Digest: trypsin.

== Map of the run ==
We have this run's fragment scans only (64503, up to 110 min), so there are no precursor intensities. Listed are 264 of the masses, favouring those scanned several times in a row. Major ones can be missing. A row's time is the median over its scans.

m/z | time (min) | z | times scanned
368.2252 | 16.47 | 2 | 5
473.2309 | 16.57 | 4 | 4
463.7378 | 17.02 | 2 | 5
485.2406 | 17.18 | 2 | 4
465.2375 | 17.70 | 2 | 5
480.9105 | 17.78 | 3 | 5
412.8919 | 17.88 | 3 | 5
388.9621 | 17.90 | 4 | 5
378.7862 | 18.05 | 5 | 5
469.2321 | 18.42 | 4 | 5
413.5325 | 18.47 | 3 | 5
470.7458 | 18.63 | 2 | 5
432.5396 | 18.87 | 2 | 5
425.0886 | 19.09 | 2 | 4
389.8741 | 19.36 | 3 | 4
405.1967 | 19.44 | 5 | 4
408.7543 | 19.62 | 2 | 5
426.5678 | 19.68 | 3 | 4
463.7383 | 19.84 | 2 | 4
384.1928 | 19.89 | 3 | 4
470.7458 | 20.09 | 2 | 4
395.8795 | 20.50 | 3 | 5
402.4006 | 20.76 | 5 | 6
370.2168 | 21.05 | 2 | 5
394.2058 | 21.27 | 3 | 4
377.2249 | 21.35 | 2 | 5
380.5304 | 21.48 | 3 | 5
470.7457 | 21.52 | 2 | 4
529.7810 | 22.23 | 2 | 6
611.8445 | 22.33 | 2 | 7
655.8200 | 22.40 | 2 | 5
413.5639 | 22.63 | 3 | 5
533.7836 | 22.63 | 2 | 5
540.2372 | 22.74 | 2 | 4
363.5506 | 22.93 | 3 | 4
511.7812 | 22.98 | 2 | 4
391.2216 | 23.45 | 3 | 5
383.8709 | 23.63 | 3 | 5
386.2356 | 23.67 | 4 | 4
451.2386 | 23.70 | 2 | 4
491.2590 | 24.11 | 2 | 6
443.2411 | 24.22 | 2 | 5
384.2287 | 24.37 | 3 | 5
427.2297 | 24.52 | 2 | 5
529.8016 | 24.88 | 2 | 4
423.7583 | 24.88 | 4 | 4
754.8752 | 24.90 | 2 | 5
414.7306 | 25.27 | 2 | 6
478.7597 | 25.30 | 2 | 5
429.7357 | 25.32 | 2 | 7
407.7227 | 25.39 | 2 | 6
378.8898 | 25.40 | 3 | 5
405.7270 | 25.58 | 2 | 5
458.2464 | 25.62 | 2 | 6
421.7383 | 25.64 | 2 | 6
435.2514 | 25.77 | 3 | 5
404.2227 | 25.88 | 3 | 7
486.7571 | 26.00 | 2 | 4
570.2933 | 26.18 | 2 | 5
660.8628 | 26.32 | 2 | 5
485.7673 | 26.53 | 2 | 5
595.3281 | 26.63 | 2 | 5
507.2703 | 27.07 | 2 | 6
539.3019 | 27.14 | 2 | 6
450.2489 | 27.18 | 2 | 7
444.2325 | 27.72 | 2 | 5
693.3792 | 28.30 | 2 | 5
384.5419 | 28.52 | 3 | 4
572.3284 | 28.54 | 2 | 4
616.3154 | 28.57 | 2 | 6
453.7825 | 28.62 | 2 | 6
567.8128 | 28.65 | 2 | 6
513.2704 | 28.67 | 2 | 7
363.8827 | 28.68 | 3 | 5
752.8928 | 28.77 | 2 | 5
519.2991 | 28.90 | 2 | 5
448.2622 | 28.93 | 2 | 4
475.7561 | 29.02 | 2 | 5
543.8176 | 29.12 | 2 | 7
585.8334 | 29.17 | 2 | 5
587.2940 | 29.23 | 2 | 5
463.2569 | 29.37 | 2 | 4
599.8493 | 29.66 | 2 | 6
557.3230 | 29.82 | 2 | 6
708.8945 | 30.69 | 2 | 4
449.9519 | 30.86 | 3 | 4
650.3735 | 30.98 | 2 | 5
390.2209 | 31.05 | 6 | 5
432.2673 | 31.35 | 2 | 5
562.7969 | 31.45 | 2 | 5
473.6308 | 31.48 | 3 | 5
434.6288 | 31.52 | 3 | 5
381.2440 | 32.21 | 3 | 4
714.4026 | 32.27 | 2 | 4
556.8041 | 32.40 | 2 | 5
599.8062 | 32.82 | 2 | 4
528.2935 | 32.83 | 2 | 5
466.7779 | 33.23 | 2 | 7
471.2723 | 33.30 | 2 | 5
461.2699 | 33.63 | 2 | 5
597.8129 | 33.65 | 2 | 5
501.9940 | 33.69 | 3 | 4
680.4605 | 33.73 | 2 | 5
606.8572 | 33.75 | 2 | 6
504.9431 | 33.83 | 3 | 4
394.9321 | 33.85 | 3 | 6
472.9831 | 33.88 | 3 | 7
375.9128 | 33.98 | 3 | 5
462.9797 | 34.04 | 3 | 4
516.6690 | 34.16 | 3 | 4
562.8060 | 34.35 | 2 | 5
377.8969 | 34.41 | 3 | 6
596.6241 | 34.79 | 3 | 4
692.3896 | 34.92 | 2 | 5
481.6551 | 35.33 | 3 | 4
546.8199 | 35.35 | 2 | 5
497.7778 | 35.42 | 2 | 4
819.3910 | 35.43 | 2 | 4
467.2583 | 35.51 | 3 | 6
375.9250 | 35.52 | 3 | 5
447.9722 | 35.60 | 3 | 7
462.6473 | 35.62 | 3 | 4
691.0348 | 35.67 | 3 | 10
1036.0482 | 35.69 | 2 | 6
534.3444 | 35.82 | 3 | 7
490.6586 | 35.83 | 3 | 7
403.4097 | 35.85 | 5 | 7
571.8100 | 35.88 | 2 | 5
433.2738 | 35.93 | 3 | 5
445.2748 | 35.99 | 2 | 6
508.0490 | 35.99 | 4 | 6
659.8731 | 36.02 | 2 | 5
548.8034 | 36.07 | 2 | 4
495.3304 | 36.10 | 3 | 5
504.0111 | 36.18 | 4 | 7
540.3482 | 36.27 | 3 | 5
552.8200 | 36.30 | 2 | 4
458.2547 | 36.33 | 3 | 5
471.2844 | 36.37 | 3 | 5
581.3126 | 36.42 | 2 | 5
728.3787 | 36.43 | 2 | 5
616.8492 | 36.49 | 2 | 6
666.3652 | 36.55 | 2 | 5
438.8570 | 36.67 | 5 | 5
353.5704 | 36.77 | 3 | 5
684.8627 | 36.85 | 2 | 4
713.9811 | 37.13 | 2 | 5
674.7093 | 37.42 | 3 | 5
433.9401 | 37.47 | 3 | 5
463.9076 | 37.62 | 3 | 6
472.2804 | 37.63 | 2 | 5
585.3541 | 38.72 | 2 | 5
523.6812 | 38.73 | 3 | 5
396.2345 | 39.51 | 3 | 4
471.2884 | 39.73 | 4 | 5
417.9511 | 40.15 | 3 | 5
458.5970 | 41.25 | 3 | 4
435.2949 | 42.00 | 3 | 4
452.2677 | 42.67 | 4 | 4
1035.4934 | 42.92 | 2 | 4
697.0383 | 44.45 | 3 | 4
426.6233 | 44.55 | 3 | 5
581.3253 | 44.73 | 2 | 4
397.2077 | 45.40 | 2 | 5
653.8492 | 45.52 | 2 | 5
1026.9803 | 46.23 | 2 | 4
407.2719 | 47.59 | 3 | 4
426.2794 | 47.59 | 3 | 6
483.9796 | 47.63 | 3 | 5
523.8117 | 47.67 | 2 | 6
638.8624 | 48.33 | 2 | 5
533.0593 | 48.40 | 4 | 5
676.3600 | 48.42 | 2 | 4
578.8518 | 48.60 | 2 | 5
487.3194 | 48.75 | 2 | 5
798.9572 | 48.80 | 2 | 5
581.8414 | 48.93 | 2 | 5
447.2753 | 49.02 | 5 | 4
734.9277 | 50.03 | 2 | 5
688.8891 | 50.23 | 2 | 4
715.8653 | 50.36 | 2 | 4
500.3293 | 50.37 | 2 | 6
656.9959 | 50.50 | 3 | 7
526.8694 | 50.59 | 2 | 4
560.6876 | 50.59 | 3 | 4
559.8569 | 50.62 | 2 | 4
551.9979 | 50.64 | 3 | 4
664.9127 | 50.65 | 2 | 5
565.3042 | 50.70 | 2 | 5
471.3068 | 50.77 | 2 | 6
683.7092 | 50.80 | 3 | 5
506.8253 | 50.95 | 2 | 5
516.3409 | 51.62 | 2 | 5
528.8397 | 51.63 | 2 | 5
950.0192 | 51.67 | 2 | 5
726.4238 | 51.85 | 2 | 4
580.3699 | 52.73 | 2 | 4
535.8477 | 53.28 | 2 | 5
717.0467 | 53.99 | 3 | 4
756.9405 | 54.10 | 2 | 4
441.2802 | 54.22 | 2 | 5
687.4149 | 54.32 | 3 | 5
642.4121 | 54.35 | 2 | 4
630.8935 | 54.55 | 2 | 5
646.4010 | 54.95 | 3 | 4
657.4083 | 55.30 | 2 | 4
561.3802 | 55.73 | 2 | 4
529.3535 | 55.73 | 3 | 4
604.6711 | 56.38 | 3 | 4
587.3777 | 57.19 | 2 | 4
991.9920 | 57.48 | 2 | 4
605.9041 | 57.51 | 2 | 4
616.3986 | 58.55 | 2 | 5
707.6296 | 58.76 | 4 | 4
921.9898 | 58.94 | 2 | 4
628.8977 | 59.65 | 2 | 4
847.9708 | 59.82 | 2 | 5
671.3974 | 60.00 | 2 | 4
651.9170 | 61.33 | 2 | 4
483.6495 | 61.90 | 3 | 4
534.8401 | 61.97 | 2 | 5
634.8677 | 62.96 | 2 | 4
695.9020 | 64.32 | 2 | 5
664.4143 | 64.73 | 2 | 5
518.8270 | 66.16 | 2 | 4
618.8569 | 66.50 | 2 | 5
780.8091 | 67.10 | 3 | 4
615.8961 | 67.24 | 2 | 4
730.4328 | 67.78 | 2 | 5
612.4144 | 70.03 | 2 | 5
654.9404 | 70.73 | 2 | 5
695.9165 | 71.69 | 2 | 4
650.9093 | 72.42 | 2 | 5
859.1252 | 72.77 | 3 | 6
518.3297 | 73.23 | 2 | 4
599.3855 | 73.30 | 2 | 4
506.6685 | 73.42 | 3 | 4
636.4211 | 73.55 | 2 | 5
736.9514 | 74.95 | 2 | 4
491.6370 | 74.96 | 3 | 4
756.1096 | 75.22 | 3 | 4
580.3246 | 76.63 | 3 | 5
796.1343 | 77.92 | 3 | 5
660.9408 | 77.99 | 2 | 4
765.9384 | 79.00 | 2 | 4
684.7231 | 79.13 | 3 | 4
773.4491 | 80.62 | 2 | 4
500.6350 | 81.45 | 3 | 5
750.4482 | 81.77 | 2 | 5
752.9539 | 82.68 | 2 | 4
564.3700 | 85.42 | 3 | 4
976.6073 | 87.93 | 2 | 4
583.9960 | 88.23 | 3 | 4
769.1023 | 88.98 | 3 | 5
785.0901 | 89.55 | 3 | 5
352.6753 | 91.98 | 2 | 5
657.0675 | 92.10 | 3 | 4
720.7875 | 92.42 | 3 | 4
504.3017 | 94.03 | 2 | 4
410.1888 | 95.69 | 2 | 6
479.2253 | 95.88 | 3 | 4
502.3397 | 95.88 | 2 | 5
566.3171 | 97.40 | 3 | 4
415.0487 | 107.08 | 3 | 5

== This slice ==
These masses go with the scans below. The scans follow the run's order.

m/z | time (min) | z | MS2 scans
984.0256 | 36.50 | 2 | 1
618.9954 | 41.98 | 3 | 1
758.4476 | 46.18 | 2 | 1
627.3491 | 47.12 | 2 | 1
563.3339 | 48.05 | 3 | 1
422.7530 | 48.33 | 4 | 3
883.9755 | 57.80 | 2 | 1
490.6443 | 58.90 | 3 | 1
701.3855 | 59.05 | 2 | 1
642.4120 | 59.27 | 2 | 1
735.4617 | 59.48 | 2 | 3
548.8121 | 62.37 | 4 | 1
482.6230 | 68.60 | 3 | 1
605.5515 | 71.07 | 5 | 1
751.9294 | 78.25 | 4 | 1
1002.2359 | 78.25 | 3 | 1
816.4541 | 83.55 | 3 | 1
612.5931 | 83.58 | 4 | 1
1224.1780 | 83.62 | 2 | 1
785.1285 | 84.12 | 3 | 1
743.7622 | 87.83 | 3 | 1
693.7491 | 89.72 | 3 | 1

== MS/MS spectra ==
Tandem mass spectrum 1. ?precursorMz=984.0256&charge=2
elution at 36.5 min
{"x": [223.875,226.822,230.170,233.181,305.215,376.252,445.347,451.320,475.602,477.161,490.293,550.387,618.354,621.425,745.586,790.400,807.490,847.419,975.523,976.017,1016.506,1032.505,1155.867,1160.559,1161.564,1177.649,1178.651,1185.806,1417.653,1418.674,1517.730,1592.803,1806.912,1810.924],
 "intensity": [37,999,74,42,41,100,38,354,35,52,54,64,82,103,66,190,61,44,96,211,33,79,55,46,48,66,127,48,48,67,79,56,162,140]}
Peptide matches: {"[+304.2071]-ANQGDGANQGEAVK[+304.2071]": "high, 99%"}
Peaks accounted for: 451.320 -> y1; 790.400 -> b5; 621.425 -> y3; 376.252 -> b1; 618.354 -> b3; 1032.505 -> b8; 1177.649 -> y9; 550.387 -> y2; 807.490 -> y5; 490.293 -> b2; 1417.653 -> b12; 1161.564 -> b9 isotope; 1160.559 -> b9; 847.419 -> b6; 305.215 -> cleaved tag

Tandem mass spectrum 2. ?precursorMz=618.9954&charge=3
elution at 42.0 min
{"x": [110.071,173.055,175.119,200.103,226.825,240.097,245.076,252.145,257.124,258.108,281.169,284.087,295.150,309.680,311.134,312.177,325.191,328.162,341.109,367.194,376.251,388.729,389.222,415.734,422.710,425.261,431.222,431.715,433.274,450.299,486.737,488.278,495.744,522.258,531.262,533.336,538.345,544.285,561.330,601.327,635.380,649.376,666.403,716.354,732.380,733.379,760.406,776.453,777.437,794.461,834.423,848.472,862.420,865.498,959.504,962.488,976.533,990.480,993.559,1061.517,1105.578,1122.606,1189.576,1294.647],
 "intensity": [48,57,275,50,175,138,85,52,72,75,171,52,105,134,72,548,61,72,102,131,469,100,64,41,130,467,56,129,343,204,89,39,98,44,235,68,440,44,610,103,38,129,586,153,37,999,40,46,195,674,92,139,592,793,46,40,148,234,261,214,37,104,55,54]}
Peptide matches: {"[+304.2071]-AGQGDEQAQQLIHR": "high, 99%"}
Peaks accounted for: 733.379 -> b5; 865.498 -> y7; 794.461 -> y6; 561.330 -> b3; 862.420 -> b6; 666.403 -> y5; 312.177 -> y2; 376.251 -> b1; 425.261 -> y3; 538.345 -> y4; 433.274 -> b2; 175.119 -> y1; 993.559 -> y8; 990.480 -> b7; 1061.517 -> b8; 777.437 -> y6-NH3; 716.354 -> b5-NH3; 976.533 -> y8-NH3; 848.472 -> y7-NH3; 240.097 -> internal EQ-H2O; 649.376 -> y5-NH3; 295.150 -> y2-NH3; 1122.606 -> y9; 601.327 -> b4-NH3; 834.423 -> a6; 245.076 -> internal DE; 258.108 -> internal EQ; 257.124 -> internal QQ; 328.162 -> internal QAQ; 533.336 -> a3; 389.222 -> y6-NH3^2; 325.191 -> y5-NH3^2; 173.055 -> internal GD; 1189.576 -> b9; 1294.647 -> y11; 200.103 -> internal QA; 110.071 -> immonium H; 962.488 -> a7; 1105.578 -> y9-NH3

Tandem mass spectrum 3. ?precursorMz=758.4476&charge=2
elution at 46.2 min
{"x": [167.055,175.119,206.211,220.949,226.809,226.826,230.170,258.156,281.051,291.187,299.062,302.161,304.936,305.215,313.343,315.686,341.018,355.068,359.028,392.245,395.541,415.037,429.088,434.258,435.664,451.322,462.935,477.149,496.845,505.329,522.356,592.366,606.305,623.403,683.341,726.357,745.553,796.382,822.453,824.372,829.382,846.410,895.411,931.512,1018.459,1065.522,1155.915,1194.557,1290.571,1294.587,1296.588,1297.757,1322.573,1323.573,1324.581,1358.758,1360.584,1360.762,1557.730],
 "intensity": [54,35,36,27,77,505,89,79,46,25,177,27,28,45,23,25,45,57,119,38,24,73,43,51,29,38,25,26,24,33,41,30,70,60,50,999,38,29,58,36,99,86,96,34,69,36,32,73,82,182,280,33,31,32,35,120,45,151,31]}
Peptide matches: {"[+304.2071]-SLSTEATAK[+304.2071]": "fairly high, 90%"}
Peaks accounted for: 623.403 -> y3; 822.453 -> b5; 305.215 -> cleaved tag; 522.356 -> y2; 392.245 -> b1; 451.322 -> y1; 505.329 -> b2; 592.366 -> b3

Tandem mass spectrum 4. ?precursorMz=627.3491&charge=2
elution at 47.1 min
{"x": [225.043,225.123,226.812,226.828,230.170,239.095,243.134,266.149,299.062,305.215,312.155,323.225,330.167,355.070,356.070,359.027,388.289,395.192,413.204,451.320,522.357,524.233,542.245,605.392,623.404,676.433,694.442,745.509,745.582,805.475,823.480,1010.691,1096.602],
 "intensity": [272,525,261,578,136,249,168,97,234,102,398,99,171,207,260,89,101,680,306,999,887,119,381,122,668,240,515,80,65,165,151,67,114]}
Against scan 3, this peptide measures about 262.20 Da lighter. Recurring here: that scan's y1, y2 and y3. Shifted by that mass: scan 3's b2 to 243.134, b3 to 330.167.
Peptide matches: {"[+42.0106]-SLSTEATAK[+304.2071]": "high, 99%"}
Peaks accounted for: 451.320 -> y1; 522.357 -> y2; 623.404 -> y3; 225.123 -> b2-H2O; 694.442 -> y4; 312.155 -> b3-H2O; 542.245 -> b5-H2O; 413.204 -> b4-H2O; 676.433 -> y4-H2O; 330.167 -> b3; 243.134 -> b2; 805.475 -> y5-H2O; 823.480 -> y5; 605.392 -> y3-H2O; 305.215 -> cleaved tag

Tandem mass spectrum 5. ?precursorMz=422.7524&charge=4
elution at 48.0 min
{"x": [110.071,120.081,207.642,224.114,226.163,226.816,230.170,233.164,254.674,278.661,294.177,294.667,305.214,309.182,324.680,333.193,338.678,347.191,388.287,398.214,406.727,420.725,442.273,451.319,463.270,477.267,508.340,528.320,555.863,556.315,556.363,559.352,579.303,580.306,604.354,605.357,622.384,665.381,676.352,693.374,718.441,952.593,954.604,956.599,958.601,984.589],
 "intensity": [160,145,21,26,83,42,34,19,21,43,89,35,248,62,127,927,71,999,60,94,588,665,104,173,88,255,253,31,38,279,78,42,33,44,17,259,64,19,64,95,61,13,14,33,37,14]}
Peptide matches: {"[+304.2071]-HNHFLLNGK[+304.2071]": "high, 99%"}
Peaks accounted for: 347.191 -> b3^2; 420.725 -> b4^2; 556.315 -> b2; 605.357 -> y3-NH3; 477.267 -> b5^2; 508.340 -> y2; 305.214 -> cleaved tag; 451.319 -> y1; 110.071 -> immonium H; 120.081 -> immonium F; 442.273 -> b1; 693.374 -> b3; 226.163 -> y1^2; 338.678 -> b3-NH3^2; 676.352 -> b3-NH3; 622.384 -> y3; 718.441 -> y4-NH3; 278.661 -> b2^2; 528.320 -> a2; 254.674 -> y2^2; 665.381 -> a3

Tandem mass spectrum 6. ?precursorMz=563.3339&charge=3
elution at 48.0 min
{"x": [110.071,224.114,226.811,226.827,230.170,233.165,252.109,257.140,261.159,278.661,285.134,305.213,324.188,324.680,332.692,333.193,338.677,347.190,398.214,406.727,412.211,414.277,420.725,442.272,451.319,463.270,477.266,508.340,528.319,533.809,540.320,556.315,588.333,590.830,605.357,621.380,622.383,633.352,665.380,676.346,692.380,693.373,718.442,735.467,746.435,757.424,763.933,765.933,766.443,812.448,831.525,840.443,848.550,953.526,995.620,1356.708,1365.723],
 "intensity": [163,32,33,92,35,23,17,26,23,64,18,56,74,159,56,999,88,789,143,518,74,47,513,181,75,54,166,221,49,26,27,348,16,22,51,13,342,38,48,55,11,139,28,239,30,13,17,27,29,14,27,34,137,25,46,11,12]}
Same neutral mass as scan 5, at another charge and at about the same time. Shared peaks include scan 5's b2^2, b3, b3^2, b4^2, b5^2, y1, y2 and y3.
Peptide matches: {"[+304.2071]-HNHFLLNGK[+304.2071]": "high, 99%"}
Peaks accounted for: 347.190 -> b3^2; 420.725 -> b4^2; 556.315 -> b2; 622.383 -> y3; 735.467 -> y4; 508.340 -> y2; 442.272 -> b1; 477.266 -> b5^2; 110.071 -> immonium H; 693.373 -> b3; 848.550 -> y5; 338.677 -> b3-NH3^2; 451.319 -> y1; 412.211 -> b4-NH3^2; 278.661 -> b2^2; 305.213 -> cleaved tag; 676.346 -> b3-NH3; 605.357 -> y3-NH3; 528.319 -> a2; 665.380 -> a3; 414.277 -> a1; 995.620 -> y6; 840.443 -> b4; 224.114 -> internal NH-CO; 718.442 -> y4-NH3; 831.525 -> y5-NH3; 533.809 -> b6^2; 257.140 -> internal HF-CO; 953.526 -> b5; 261.159 -> internal FL; 233.165 -> internal FL-CO; 590.830 -> b7^2; 285.134 -> internal HF; 252.109 -> internal NH; 812.448 -> a4

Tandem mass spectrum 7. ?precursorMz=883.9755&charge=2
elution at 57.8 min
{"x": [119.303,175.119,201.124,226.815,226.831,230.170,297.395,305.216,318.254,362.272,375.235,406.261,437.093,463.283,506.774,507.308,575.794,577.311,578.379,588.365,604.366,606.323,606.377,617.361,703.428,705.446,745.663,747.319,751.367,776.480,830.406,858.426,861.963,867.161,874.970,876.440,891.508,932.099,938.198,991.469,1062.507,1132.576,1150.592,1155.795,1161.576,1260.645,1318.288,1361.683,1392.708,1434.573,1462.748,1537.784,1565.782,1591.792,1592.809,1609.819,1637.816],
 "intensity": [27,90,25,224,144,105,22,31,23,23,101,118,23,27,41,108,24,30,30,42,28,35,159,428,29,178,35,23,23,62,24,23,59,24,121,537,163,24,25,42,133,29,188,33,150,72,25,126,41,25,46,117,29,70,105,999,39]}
Peptide matches: {"[+304.2071]-TTVVADSGDIESIR": "high, 99%"}
Peaks accounted for: 876.440 -> y8; 617.361 -> y5; 1150.592 -> b9; 705.446 -> b4; 891.508 -> b6; 606.377 -> b3; 1161.576 -> y11; 1062.507 -> y10; 1361.683 -> y13; 874.970 -> precursor-H2O^2; 406.261 -> b1; 507.308 -> b2; 375.235 -> y3; 175.119 -> y1; 1260.645 -> y12; 776.480 -> b5; 991.469 -> y9; 588.365 -> b3-H2O; 1392.708 -> b11; 305.216 -> cleaved tag; 578.379 -> a3; 1132.576 -> b9-H2O; 201.124 -> internal TV; 858.426 -> y8-H2O

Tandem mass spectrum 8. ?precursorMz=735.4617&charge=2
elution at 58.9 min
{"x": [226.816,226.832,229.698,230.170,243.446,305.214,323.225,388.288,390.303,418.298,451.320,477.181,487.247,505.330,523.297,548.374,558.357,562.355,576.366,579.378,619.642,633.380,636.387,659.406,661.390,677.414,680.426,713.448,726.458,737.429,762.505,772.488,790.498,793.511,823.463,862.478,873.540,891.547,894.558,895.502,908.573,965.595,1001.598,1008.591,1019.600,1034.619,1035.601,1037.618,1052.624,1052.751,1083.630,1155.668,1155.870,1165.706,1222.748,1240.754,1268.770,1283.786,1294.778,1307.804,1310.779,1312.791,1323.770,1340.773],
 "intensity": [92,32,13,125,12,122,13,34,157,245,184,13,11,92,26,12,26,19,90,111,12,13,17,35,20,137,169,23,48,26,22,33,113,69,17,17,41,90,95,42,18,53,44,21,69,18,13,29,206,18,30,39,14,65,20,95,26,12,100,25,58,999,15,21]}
Peptide matches: {"[+304.2071]-ISATLTQK[+304.2071]": "high, 99%"}
Peaks accounted for: 418.298 -> b1; 1052.624 -> y7; 451.320 -> y1; 680.426 -> y3; 390.303 -> a1; 677.414 -> b4; 305.214 -> cleaved tag; 790.498 -> b5; 579.378 -> y2; 894.558 -> y5; 505.330 -> b2; 576.366 -> b3; 891.547 -> b6; 1019.600 -> b7; 793.511 -> y4; 965.595 -> y6; 726.458 -> precursor-H2O^2; 1001.598 -> b7-H2O; 873.540 -> b6-H2O; 659.406 -> b4-H2O; 772.488 -> b5-H2O; 558.357 -> b3-H2O; 762.505 -> a5; 562.355 -> y2-NH3; 1034.619 -> y7-H2O; 1035.601 -> y7-NH3; 548.374 -> a3

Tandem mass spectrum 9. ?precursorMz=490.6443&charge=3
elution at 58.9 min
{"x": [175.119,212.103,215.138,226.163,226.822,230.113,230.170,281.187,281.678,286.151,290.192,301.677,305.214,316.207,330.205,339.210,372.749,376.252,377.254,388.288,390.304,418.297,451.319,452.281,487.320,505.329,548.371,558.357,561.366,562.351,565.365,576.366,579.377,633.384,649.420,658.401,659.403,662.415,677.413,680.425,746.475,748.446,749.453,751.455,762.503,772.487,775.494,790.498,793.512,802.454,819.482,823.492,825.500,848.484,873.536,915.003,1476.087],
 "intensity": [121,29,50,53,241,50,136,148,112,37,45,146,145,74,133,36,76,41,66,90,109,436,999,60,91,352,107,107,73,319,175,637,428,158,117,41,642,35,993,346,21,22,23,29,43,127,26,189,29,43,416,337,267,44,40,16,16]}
The same neutral mass as scan 8, in a different charge state and at about the same time. Shared peaks include scan 8's b2, b3, b4, b5, y1, y2, y3 and y4.
Peptide matches: {"[+304.2071]-ISATLTQK[+304.2071]": "high, 99%"}
Peaks accounted for: 451.319 -> y1; 677.413 -> b4; 659.403 -> b4-H2O; 576.366 -> b3; 418.297 -> b1; 579.377 -> y2; 505.329 -> b2; 680.425 -> y3; 562.351 -> y2-NH3; 790.498 -> b5; 305.214 -> cleaved tag; 772.487 -> b5-H2O; 649.420 -> a4; 281.678 -> y2-NH3^2; 390.304 -> a1; 548.371 -> a3; 558.357 -> b3-H2O; 487.320 -> b2-H2O; 561.366 -> y2-H2O; 226.163 -> y1^2; 215.138 -> internal TL; 230.113 -> internal TQ; 290.192 -> y2^2; 762.503 -> a5; 873.536 -> b6-H2O; 662.415 -> y3-H2O; 793.512 -> y4; 212.103 -> internal TQ-H2O; 775.494 -> y4-H2O

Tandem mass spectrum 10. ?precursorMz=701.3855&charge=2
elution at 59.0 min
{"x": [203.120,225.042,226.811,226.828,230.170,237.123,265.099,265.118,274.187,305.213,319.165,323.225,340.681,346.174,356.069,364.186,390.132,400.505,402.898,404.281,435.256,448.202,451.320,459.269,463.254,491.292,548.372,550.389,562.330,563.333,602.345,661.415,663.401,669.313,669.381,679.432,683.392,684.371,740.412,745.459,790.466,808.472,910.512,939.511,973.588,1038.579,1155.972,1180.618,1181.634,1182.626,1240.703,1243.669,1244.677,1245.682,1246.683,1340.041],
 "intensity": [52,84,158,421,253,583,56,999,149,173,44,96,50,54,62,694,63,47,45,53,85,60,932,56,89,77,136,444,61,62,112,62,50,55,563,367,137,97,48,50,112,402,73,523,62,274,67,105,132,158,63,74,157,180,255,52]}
Peptide matches: {"TYVVMEEVK[+304.2071]": "high, 99%"}
Peaks accounted for: 265.118 -> b2; 451.320 -> y1; 364.186 -> b3; 237.123 -> a2; 939.511 -> y5; 550.389 -> y2; 808.472 -> y4; 679.432 -> y3; 1038.579 -> y6; 305.213 -> cleaved tag; 790.466 -> y4-H2O; 463.254 -> b4; 435.256 -> a4; 390.132 -> internal MEE; 661.415 -> y3-H2O; 346.174 -> b3-H2O

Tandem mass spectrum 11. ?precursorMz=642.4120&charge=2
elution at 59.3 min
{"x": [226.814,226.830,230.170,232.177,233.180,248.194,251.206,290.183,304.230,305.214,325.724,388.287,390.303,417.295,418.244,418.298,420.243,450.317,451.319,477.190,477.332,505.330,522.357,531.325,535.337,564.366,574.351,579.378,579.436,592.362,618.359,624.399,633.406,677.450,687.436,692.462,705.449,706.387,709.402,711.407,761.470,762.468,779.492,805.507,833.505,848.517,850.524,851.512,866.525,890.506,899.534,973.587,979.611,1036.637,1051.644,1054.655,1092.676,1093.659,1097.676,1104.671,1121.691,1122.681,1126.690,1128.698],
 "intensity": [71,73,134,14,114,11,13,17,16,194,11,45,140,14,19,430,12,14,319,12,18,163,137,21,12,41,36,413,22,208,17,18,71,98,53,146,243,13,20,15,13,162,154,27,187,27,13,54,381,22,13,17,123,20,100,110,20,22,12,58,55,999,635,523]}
Peptide matches: {"[+304.2071]-LSSLGAK[+304.2071]": "high, 99%"}
Peaks accounted for: 418.298 -> b1; 579.378 -> y3; 866.525 -> y6; 451.319 -> y1; 705.449 -> b4; 592.362 -> b3; 305.214 -> cleaved tag; 833.505 -> b6; 505.330 -> b2; 762.468 -> b5; 779.492 -> y5; 692.462 -> y4; 390.303 -> a1; 522.357 -> y2; 677.450 -> a4; 633.406 -> precursor-H2O^2; 687.436 -> b4-H2O; 564.366 -> a3; 574.351 -> b3-H2O; 805.507 -> a6; 848.517 -> y6-H2O; 477.332 -> a2

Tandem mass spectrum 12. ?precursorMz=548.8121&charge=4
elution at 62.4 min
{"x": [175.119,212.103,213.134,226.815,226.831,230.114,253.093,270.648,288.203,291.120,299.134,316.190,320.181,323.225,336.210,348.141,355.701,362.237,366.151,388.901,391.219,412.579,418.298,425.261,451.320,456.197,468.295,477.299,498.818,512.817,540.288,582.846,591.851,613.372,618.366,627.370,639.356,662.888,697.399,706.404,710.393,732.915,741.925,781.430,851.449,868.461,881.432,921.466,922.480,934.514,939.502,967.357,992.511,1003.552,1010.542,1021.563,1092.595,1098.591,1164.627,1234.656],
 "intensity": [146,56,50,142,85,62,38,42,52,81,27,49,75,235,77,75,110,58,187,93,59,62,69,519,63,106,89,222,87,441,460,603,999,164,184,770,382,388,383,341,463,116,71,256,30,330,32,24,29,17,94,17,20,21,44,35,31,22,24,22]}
Peptide matches: unidentified

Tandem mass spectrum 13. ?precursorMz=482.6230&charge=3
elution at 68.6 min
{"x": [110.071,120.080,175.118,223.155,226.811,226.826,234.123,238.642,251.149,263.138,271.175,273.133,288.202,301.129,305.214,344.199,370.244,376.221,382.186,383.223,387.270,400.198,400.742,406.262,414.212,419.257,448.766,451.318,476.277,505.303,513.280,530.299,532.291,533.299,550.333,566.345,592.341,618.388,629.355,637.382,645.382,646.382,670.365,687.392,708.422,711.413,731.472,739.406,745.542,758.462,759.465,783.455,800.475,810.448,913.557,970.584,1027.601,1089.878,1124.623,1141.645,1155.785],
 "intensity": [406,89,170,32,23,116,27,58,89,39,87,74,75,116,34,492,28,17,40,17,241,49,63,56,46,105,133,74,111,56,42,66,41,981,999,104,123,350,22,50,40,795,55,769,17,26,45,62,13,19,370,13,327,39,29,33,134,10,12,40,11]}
Peptide matches: {"[+304.2071]-NGGILHYVLR": "high, 99%"}
Peaks accounted for: 550.333 -> y4; 533.299 -> b3; 646.382 -> b4; 687.392 -> y5; 344.199 -> y5^2; 110.071 -> immonium H; 759.465 -> b5; 618.388 -> a4; 800.475 -> y6; 387.270 -> y3; 175.118 -> y1; 1027.601 -> y9; 448.766 -> b6^2; 301.129 -> internal HY; 476.277 -> b2; 419.257 -> b1; 251.149 -> internal LH; 271.175 -> y2-NH3; 288.202 -> y2; 273.133 -> internal HY-CO; 530.299 -> b7^2; 400.742 -> y6^2; 505.303 -> a3; 670.365 -> y5-NH3; 400.198 -> internal HYV; 414.212 -> internal LHY; 731.472 -> a5; 513.280 -> internal LHYV; 263.138 -> internal YV; 305.214 -> cleaved tag; 970.584 -> y8; 223.155 -> internal LH-CO; 913.557 -> y7; 370.244 -> y3-NH3; 629.355 -> b4-NH3; 376.221 -> internal YVL; 783.455 -> y6-NH3

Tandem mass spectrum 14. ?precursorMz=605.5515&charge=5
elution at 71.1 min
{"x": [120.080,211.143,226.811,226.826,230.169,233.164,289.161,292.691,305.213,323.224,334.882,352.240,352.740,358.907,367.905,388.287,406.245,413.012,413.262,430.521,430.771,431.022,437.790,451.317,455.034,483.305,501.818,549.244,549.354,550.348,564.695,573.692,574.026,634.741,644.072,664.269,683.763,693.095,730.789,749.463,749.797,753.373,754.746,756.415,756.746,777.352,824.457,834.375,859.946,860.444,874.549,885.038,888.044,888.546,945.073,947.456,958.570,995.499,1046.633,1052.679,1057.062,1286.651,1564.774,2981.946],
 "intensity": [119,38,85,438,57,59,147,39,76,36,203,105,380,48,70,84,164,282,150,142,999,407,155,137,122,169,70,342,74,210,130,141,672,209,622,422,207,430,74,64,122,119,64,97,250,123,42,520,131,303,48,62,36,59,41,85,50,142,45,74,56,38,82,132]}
Peptide matches: {"[+304.2071]-HK[+304.2071]QVDK[+304.2071]APLFIGIDMEGGR": "high, 99%"}
Peaks accounted for: 574.026 -> b7^3; 644.072 -> b9^3; 834.375 -> y8; 693.095 -> b10^3; 664.269 -> y6; 549.244 -> y5; 550.348 -> b6^3; 334.882 -> b3^3; 406.245 -> b5^3; 437.790 -> b2^2; 289.161 -> y3; 777.352 -> y7; 749.797 -> b12^3; 120.080 -> immonium F; 947.456 -> y9; 305.213 -> cleaved tag; 730.789 -> b11^3; 501.818 -> b3^2; 367.905 -> b4^3; 1286.651 -> y12-H2O; 211.143 -> internal PL

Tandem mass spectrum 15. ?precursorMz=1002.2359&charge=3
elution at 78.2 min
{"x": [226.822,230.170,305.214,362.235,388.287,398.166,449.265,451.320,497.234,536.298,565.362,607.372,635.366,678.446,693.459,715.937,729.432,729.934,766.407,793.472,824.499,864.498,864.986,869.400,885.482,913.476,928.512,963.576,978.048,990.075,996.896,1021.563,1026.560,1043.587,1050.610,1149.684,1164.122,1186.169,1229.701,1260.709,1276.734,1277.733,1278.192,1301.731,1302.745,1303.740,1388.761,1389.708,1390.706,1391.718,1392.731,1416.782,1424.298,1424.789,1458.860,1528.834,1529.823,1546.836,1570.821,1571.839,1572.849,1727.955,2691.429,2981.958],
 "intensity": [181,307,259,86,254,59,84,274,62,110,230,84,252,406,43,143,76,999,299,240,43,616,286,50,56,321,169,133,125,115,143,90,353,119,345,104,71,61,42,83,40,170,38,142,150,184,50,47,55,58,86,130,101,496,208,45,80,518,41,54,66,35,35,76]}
Peptide matches: {"[+304.2071]-GSSVMFLK[+304.2071]PGDQVSVADLNK[+304.2071]": "high, 99%"}
Peaks accounted for: 729.934 -> b8^2; 1546.836 -> y12; 678.446 -> y3; 1026.560 -> b7; 1050.610 -> y7; 913.476 -> b6; 766.407 -> b5; 451.320 -> y1; 305.214 -> cleaved tag; 635.366 -> b4; 793.472 -> y4; 565.362 -> y2; 1458.860 -> b8; 1277.733 -> y9; 928.512 -> b12^2; 963.576 -> y6; 978.048 -> b13^2; 990.075 -> y13^2; 536.298 -> b3; 1149.684 -> y8; 1021.563 -> b14^2; 362.235 -> b1; 607.372 -> a4; 449.265 -> b2; 1260.709 -> y9-NH3; 1529.823 -> y12-NH3; 1164.122 -> b17^2; 497.234 -> internal PGDQV; 398.166 -> internal PGDQ; 885.482 -> a6; 1528.834 -> y12-H2O; 824.499 -> internal MFLK[+304.2071]; 693.459 -> internal FLK[+304.2071]; 1727.955 -> b11

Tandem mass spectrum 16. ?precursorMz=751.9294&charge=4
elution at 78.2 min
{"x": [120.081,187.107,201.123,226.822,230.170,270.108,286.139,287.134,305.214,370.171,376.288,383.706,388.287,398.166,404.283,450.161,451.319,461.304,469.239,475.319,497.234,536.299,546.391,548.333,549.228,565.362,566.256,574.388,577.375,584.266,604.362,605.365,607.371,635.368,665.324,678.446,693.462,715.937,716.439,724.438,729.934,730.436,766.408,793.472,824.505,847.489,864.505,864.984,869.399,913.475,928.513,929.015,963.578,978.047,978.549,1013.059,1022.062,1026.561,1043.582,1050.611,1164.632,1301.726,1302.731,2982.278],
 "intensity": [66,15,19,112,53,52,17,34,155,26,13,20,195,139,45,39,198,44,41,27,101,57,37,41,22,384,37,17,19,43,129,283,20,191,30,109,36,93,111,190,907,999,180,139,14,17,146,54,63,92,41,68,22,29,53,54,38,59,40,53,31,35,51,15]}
The same neutral mass as scan 15, in a different charge state and at about the same time. The peaks in common include that scan's b12^2, b13^2, y1, y2, y3, y4, y6 and y7.
Peptide matches: {"[+304.2071]-GSSVMFLK[+304.2071]PGDQVSVADLNK[+304.2071]": "high, 99%"}
Peaks accounted for: 730.436 -> b8^2 isotope; 729.934 -> b8^2; 565.362 -> y2; 451.319 -> y1; 635.368 -> b4; 766.408 -> b5; 305.214 -> cleaved tag; 864.505 -> y5; 398.166 -> internal PGDQ; 793.472 -> y4; 678.446 -> y3; 497.234 -> internal PGDQV; 913.475 -> b6; 929.015 -> b12^2 isotope; 120.081 -> immonium F; 1026.561 -> b7; 536.299 -> b3; 1013.059 -> b14-NH3^2; 978.549 -> b13^2 isotope; 1050.611 -> y7; 270.108 -> internal PGD; 584.266 -> internal PGDQVS; 548.333 -> y2-NH3; 928.513 -> b12^2; 546.391 -> internal LK[+304.2071]; 693.462 -> internal FLK[+304.2071]; 978.047 -> b13^2; 963.578 -> y6; 607.371 -> a4; 286.139 -> internal VAD; 847.489 -> y5-NH3; 187.107 -> internal SV; 824.505 -> internal MFLK[+304.2071]

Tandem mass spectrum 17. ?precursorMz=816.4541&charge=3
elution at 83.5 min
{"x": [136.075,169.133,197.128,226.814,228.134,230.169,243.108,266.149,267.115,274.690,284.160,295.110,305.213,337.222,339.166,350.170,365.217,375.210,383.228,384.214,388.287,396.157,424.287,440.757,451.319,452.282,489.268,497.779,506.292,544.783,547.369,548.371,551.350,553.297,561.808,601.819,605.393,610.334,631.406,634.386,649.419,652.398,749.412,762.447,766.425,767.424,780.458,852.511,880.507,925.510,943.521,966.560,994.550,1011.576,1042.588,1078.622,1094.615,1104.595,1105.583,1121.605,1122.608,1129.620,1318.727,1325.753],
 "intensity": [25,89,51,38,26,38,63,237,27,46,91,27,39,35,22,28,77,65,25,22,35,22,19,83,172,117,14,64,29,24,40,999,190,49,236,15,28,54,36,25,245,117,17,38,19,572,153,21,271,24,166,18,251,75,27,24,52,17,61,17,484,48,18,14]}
Peptide matches: {"[+304.2071]-FVTDLNQPVSVYMTPK[+304.2071]": "high, 99%"}
Peaks accounted for: 548.371 -> y2; 767.424 -> b4; 1122.608 -> b7; 880.507 -> b5; 994.550 -> b6; 649.419 -> y3; 266.149 -> internal PVS-H2O; 551.350 -> b2; 451.319 -> y1; 943.521 -> y5; 780.458 -> y4; 652.398 -> b3; 452.282 -> b1; 284.160 -> internal PVS; 169.133 -> internal PV-CO; 243.108 -> internal NQ; 1105.583 -> b7-NH3; 1094.615 -> a7; 197.128 -> internal PV; 1129.620 -> y7; 274.690 -> y2^2; 305.213 -> cleaved tag; 762.447 -> y4-H2O; 631.406 -> y3-H2O; 350.170 -> internal SVY; 267.115 -> internal YM-CO; 1042.588 -> y6; 295.110 -> internal YM; 228.134 -> internal LN; 136.075 -> immonium Y; 634.386 -> b3-H2O; 383.228 -> internal PVSV; 925.510 -> y5-H2O; 396.157 -> internal YMT; 852.511 -> a5; 424.287 -> a1; 966.560 -> a6; 1318.727 -> b9; 1104.595 -> b7-H2O; 749.412 -> b4-H2O; 1325.753 -> y9

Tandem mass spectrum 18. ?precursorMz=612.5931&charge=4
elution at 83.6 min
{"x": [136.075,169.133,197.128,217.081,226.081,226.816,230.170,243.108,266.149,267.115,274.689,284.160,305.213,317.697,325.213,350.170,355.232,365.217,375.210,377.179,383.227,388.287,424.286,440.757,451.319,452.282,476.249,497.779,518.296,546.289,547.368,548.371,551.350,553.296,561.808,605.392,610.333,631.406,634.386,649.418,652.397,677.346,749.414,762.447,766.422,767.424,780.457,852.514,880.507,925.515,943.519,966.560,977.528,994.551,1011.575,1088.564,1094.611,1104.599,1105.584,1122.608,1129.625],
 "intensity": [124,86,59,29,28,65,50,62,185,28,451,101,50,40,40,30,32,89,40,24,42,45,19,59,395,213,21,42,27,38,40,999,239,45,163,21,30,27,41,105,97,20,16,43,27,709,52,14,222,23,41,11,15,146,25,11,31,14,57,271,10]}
Same neutral mass as scan 17, at another charge and at about the same time. Recurring here: scan 17's b7, y1, y2, y2^2, y3, y4, y5 and y7.
Peptide matches: {"[+304.2071]-FVTDLNQPVSVYMTPK[+304.2071]": "high, 99%"}
Peaks accounted for: 548.371 -> y2; 767.424 -> b4; 274.689 -> y2^2; 451.319 -> y1; 1122.608 -> b7; 551.350 -> b2; 880.507 -> b5; 452.282 -> b1; 266.149 -> internal PVS-H2O; 994.551 -> b6; 136.075 -> immonium Y; 649.418 -> y3; 284.160 -> internal PVS; 652.397 -> b3; 169.133 -> internal PV-CO; 243.108 -> internal NQ; 197.128 -> internal PV; 1105.584 -> b7-NH3; 780.457 -> y4; 305.213 -> cleaved tag; 762.447 -> y4-H2O; 383.227 -> internal PVSV; 943.519 -> y5; 634.386 -> b3-H2O; 325.213 -> y3^2; 546.289 -> internal PVSVY; 1094.611 -> a7; 350.170 -> internal SVY; 217.081 -> internal TD; 631.406 -> y3-H2O; 925.515 -> y5-H2O; 424.286 -> a1; 749.414 -> b4-H2O; 977.528 -> b6-NH3; 1104.599 -> b7-H2O; 852.514 -> a5; 966.560 -> a6; 1129.625 -> y7

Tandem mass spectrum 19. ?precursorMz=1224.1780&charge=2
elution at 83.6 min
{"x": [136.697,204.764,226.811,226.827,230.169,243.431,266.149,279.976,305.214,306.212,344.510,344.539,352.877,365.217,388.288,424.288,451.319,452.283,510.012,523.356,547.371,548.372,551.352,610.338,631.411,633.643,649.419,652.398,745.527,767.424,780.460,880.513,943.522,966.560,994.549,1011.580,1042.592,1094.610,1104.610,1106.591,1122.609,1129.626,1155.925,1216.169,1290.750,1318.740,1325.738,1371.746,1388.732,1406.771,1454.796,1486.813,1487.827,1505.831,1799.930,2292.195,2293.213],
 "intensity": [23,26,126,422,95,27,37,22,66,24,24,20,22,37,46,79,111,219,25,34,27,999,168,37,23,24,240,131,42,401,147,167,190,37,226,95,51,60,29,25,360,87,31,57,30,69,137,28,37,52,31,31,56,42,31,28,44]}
Same neutral mass as scan 17, at another charge and at about the same time. The peaks in common include that scan's y1, y2, y3, y4, y5, y6, y7 and y9.
Peptide matches: {"[+304.2071]-FVTDLNQPVSVYMTPK[+304.2071]": "high, 99%"}
Peaks accounted for: 548.372 -> y2; 767.424 -> b4; 1122.609 -> b7; 649.419 -> y3; 994.549 -> b6; 452.283 -> b1; 943.522 -> y5; 551.352 -> b2; 880.513 -> b5; 780.460 -> y4; 1325.738 -> y9; 652.398 -> b3; 451.319 -> y1; 1129.626 -> y7; 424.288 -> a1; 1318.740 -> b9; 305.214 -> cleaved tag; 1094.610 -> a7; 1487.827 -> b11-H2O isotope; 1042.592 -> y6; 966.560 -> a6; 1388.732 -> b10-NH3; 523.356 -> a2; 1486.813 -> b11-H2O; 631.411 -> y3-H2O

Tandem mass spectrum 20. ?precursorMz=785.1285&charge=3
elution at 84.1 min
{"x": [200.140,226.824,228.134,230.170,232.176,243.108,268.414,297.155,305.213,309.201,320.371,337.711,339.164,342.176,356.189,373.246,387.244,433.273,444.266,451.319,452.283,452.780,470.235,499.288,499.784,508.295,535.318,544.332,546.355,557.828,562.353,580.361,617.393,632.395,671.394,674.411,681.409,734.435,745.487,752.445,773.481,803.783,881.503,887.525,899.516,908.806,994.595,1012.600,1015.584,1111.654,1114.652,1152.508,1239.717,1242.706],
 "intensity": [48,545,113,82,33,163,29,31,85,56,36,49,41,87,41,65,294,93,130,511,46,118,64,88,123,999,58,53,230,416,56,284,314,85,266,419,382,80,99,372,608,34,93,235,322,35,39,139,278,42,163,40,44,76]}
Peptide matches: {"[+304.2071]-QLAGVNQVQVLFATEK[+304.2071]": "high, 99%"}
Peaks accounted for: 773.481 -> b5; 451.319 -> y1; 674.411 -> b4; 681.409 -> y3; 752.445 -> y4; 899.516 -> y5; 617.393 -> b3; 580.361 -> y2; 1015.584 -> b7; 887.525 -> b6; 546.355 -> b2; 1114.652 -> b8; 243.108 -> internal NQ; 1012.600 -> y6; 228.134 -> internal QV; 745.487 -> a5; 881.503 -> y5-H2O; 433.273 -> b1; 342.176 -> internal VNQ; 305.213 -> cleaved tag; 734.435 -> y4-H2O; 1242.706 -> b9; 470.235 -> internal NQVQ; 562.353 -> y2-H2O; 200.140 -> internal QV-CO; 1239.717 -> y8; 1111.654 -> y7; 356.189 -> internal QVQ; 994.595 -> y6-H2O

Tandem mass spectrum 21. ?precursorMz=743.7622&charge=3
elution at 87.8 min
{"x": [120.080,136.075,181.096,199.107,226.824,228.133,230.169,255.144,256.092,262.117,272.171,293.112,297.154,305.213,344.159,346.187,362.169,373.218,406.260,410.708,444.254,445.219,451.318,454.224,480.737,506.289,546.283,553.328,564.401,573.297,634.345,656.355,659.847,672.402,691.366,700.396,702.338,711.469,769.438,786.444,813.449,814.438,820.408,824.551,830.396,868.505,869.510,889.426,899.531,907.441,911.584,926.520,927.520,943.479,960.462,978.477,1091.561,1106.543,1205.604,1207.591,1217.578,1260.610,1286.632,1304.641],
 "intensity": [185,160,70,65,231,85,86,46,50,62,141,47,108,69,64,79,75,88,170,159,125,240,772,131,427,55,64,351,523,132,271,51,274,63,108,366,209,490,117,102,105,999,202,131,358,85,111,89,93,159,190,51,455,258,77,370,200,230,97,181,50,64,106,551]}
Peptide matches: {"[+304.2071]-NSQGESALNLSLFLK[+304.2071]": "high, 99%"}
Peaks accounted for: 451.318 -> y1; 564.401 -> y2; 711.469 -> y3; 978.477 -> b7; 634.345 -> b3; 820.408 -> b5; 1091.561 -> b8; 911.584 -> y5; 120.080 -> immonium F; 907.441 -> b6; 824.551 -> y4; 691.366 -> b4; 1205.604 -> b9; 889.426 -> b6-H2O; 960.462 -> b7-H2O; 305.213 -> cleaved tag; 506.289 -> b2
Looks chimeric with: [+304.2071]-TFFNLPTYLQEEATPR (3+), giving 272.171 -> y2; 373.218 -> y3; 444.254 -> y4; 553.328 -> b2; 573.297 -> y5; 700.396 -> b3; 702.338 -> y6; 814.438 -> b4; 830.396 -> y7; 927.520 -> b5; 943.479 -> y8; 1106.543 -> y9; 1207.591 -> y10; 1304.641 -> y11

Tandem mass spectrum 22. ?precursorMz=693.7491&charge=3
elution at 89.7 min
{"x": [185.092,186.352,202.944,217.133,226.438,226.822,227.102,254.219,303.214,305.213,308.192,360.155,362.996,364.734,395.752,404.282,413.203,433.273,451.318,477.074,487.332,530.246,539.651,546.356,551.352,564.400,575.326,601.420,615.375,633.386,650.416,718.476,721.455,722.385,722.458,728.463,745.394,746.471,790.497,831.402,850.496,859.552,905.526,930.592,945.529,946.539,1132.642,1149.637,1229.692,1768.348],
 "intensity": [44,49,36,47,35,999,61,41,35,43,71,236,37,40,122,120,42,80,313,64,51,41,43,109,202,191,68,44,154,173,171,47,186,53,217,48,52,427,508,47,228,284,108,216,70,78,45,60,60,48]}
Peptide matches: {"[+304.2071]-QLSLLAPFDPELK[+304.2071]": "high, 99%"}
Peaks accounted for: 790.497 -> y4; 746.471 -> b4; 451.318 -> y1; 859.552 -> b5; 360.155 -> internal PFD; 930.592 -> b6; 564.400 -> y2; 633.386 -> b3; 615.375 -> b3-H2O; 395.752 -> y4^2; 546.356 -> b2; 905.526 -> y5; 433.273 -> b1; 575.326 -> y7^2; 227.102 -> internal PE; 1149.637 -> y7; 728.463 -> b4-H2O; 718.476 -> a4; 305.213 -> cleaved tag

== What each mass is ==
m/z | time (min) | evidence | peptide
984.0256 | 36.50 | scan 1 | [+304.2071]-ANQGDGANQGEAVK[+304.2071]
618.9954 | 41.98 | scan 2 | [+304.2071]-AGQGDEQAQQLIHR
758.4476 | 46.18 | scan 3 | [+304.2071]-SLSTEATAK[+304.2071]
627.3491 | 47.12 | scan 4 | [+42.0106]-SLSTEATAK[+304.2071]
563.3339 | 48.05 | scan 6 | [+304.2071]-HNHFLLNGK[+304.2071]
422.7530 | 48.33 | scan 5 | [+304.2071]-HNHFLLNGK[+304.2071]
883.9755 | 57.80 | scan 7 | [+304.2071]-TTVVADSGDIESIR
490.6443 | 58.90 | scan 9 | [+304.2071]-ISATLTQK[+304.2071]
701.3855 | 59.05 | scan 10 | TYVVMEEVK[+304.2071]
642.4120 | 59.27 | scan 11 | [+304.2071]-LSSLGAK[+304.2071]
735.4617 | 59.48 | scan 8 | [+304.2071]-ISATLTQK[+304.2071]
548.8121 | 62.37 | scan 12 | unknown
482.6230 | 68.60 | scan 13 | [+304.2071]-NGGILHYVLR
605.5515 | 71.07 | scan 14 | [+304.2071]-HK[+304.2071]QVDK[+304.2071]APLFIGIDMEGGR
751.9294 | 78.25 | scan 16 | [+304.2071]-GSSVMFLK[+304.2071]PGDQVSVADLNK[+304.2071]
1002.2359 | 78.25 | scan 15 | [+304.2071]-GSSVMFLK[+304.2071]PGDQVSVADLNK[+304.2071]
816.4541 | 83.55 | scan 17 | [+304.2071]-FVTDLNQPVSVYMTPK[+304.2071]
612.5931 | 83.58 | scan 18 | [+304.2071]-FVTDLNQPVSVYMTPK[+304.2071]
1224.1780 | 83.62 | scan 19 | [+304.2071]-FVTDLNQPVSVYMTPK[+304.2071]
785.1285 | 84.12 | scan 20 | [+304.2071]-QLAGVNQVQVLFATEK[+304.2071]
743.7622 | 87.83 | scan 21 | [+304.2071]-NSQGESALNLSLFLK[+304.2071]
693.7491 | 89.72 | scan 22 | [+304.2071]-QLSLLAPFDPELK[+304.2071]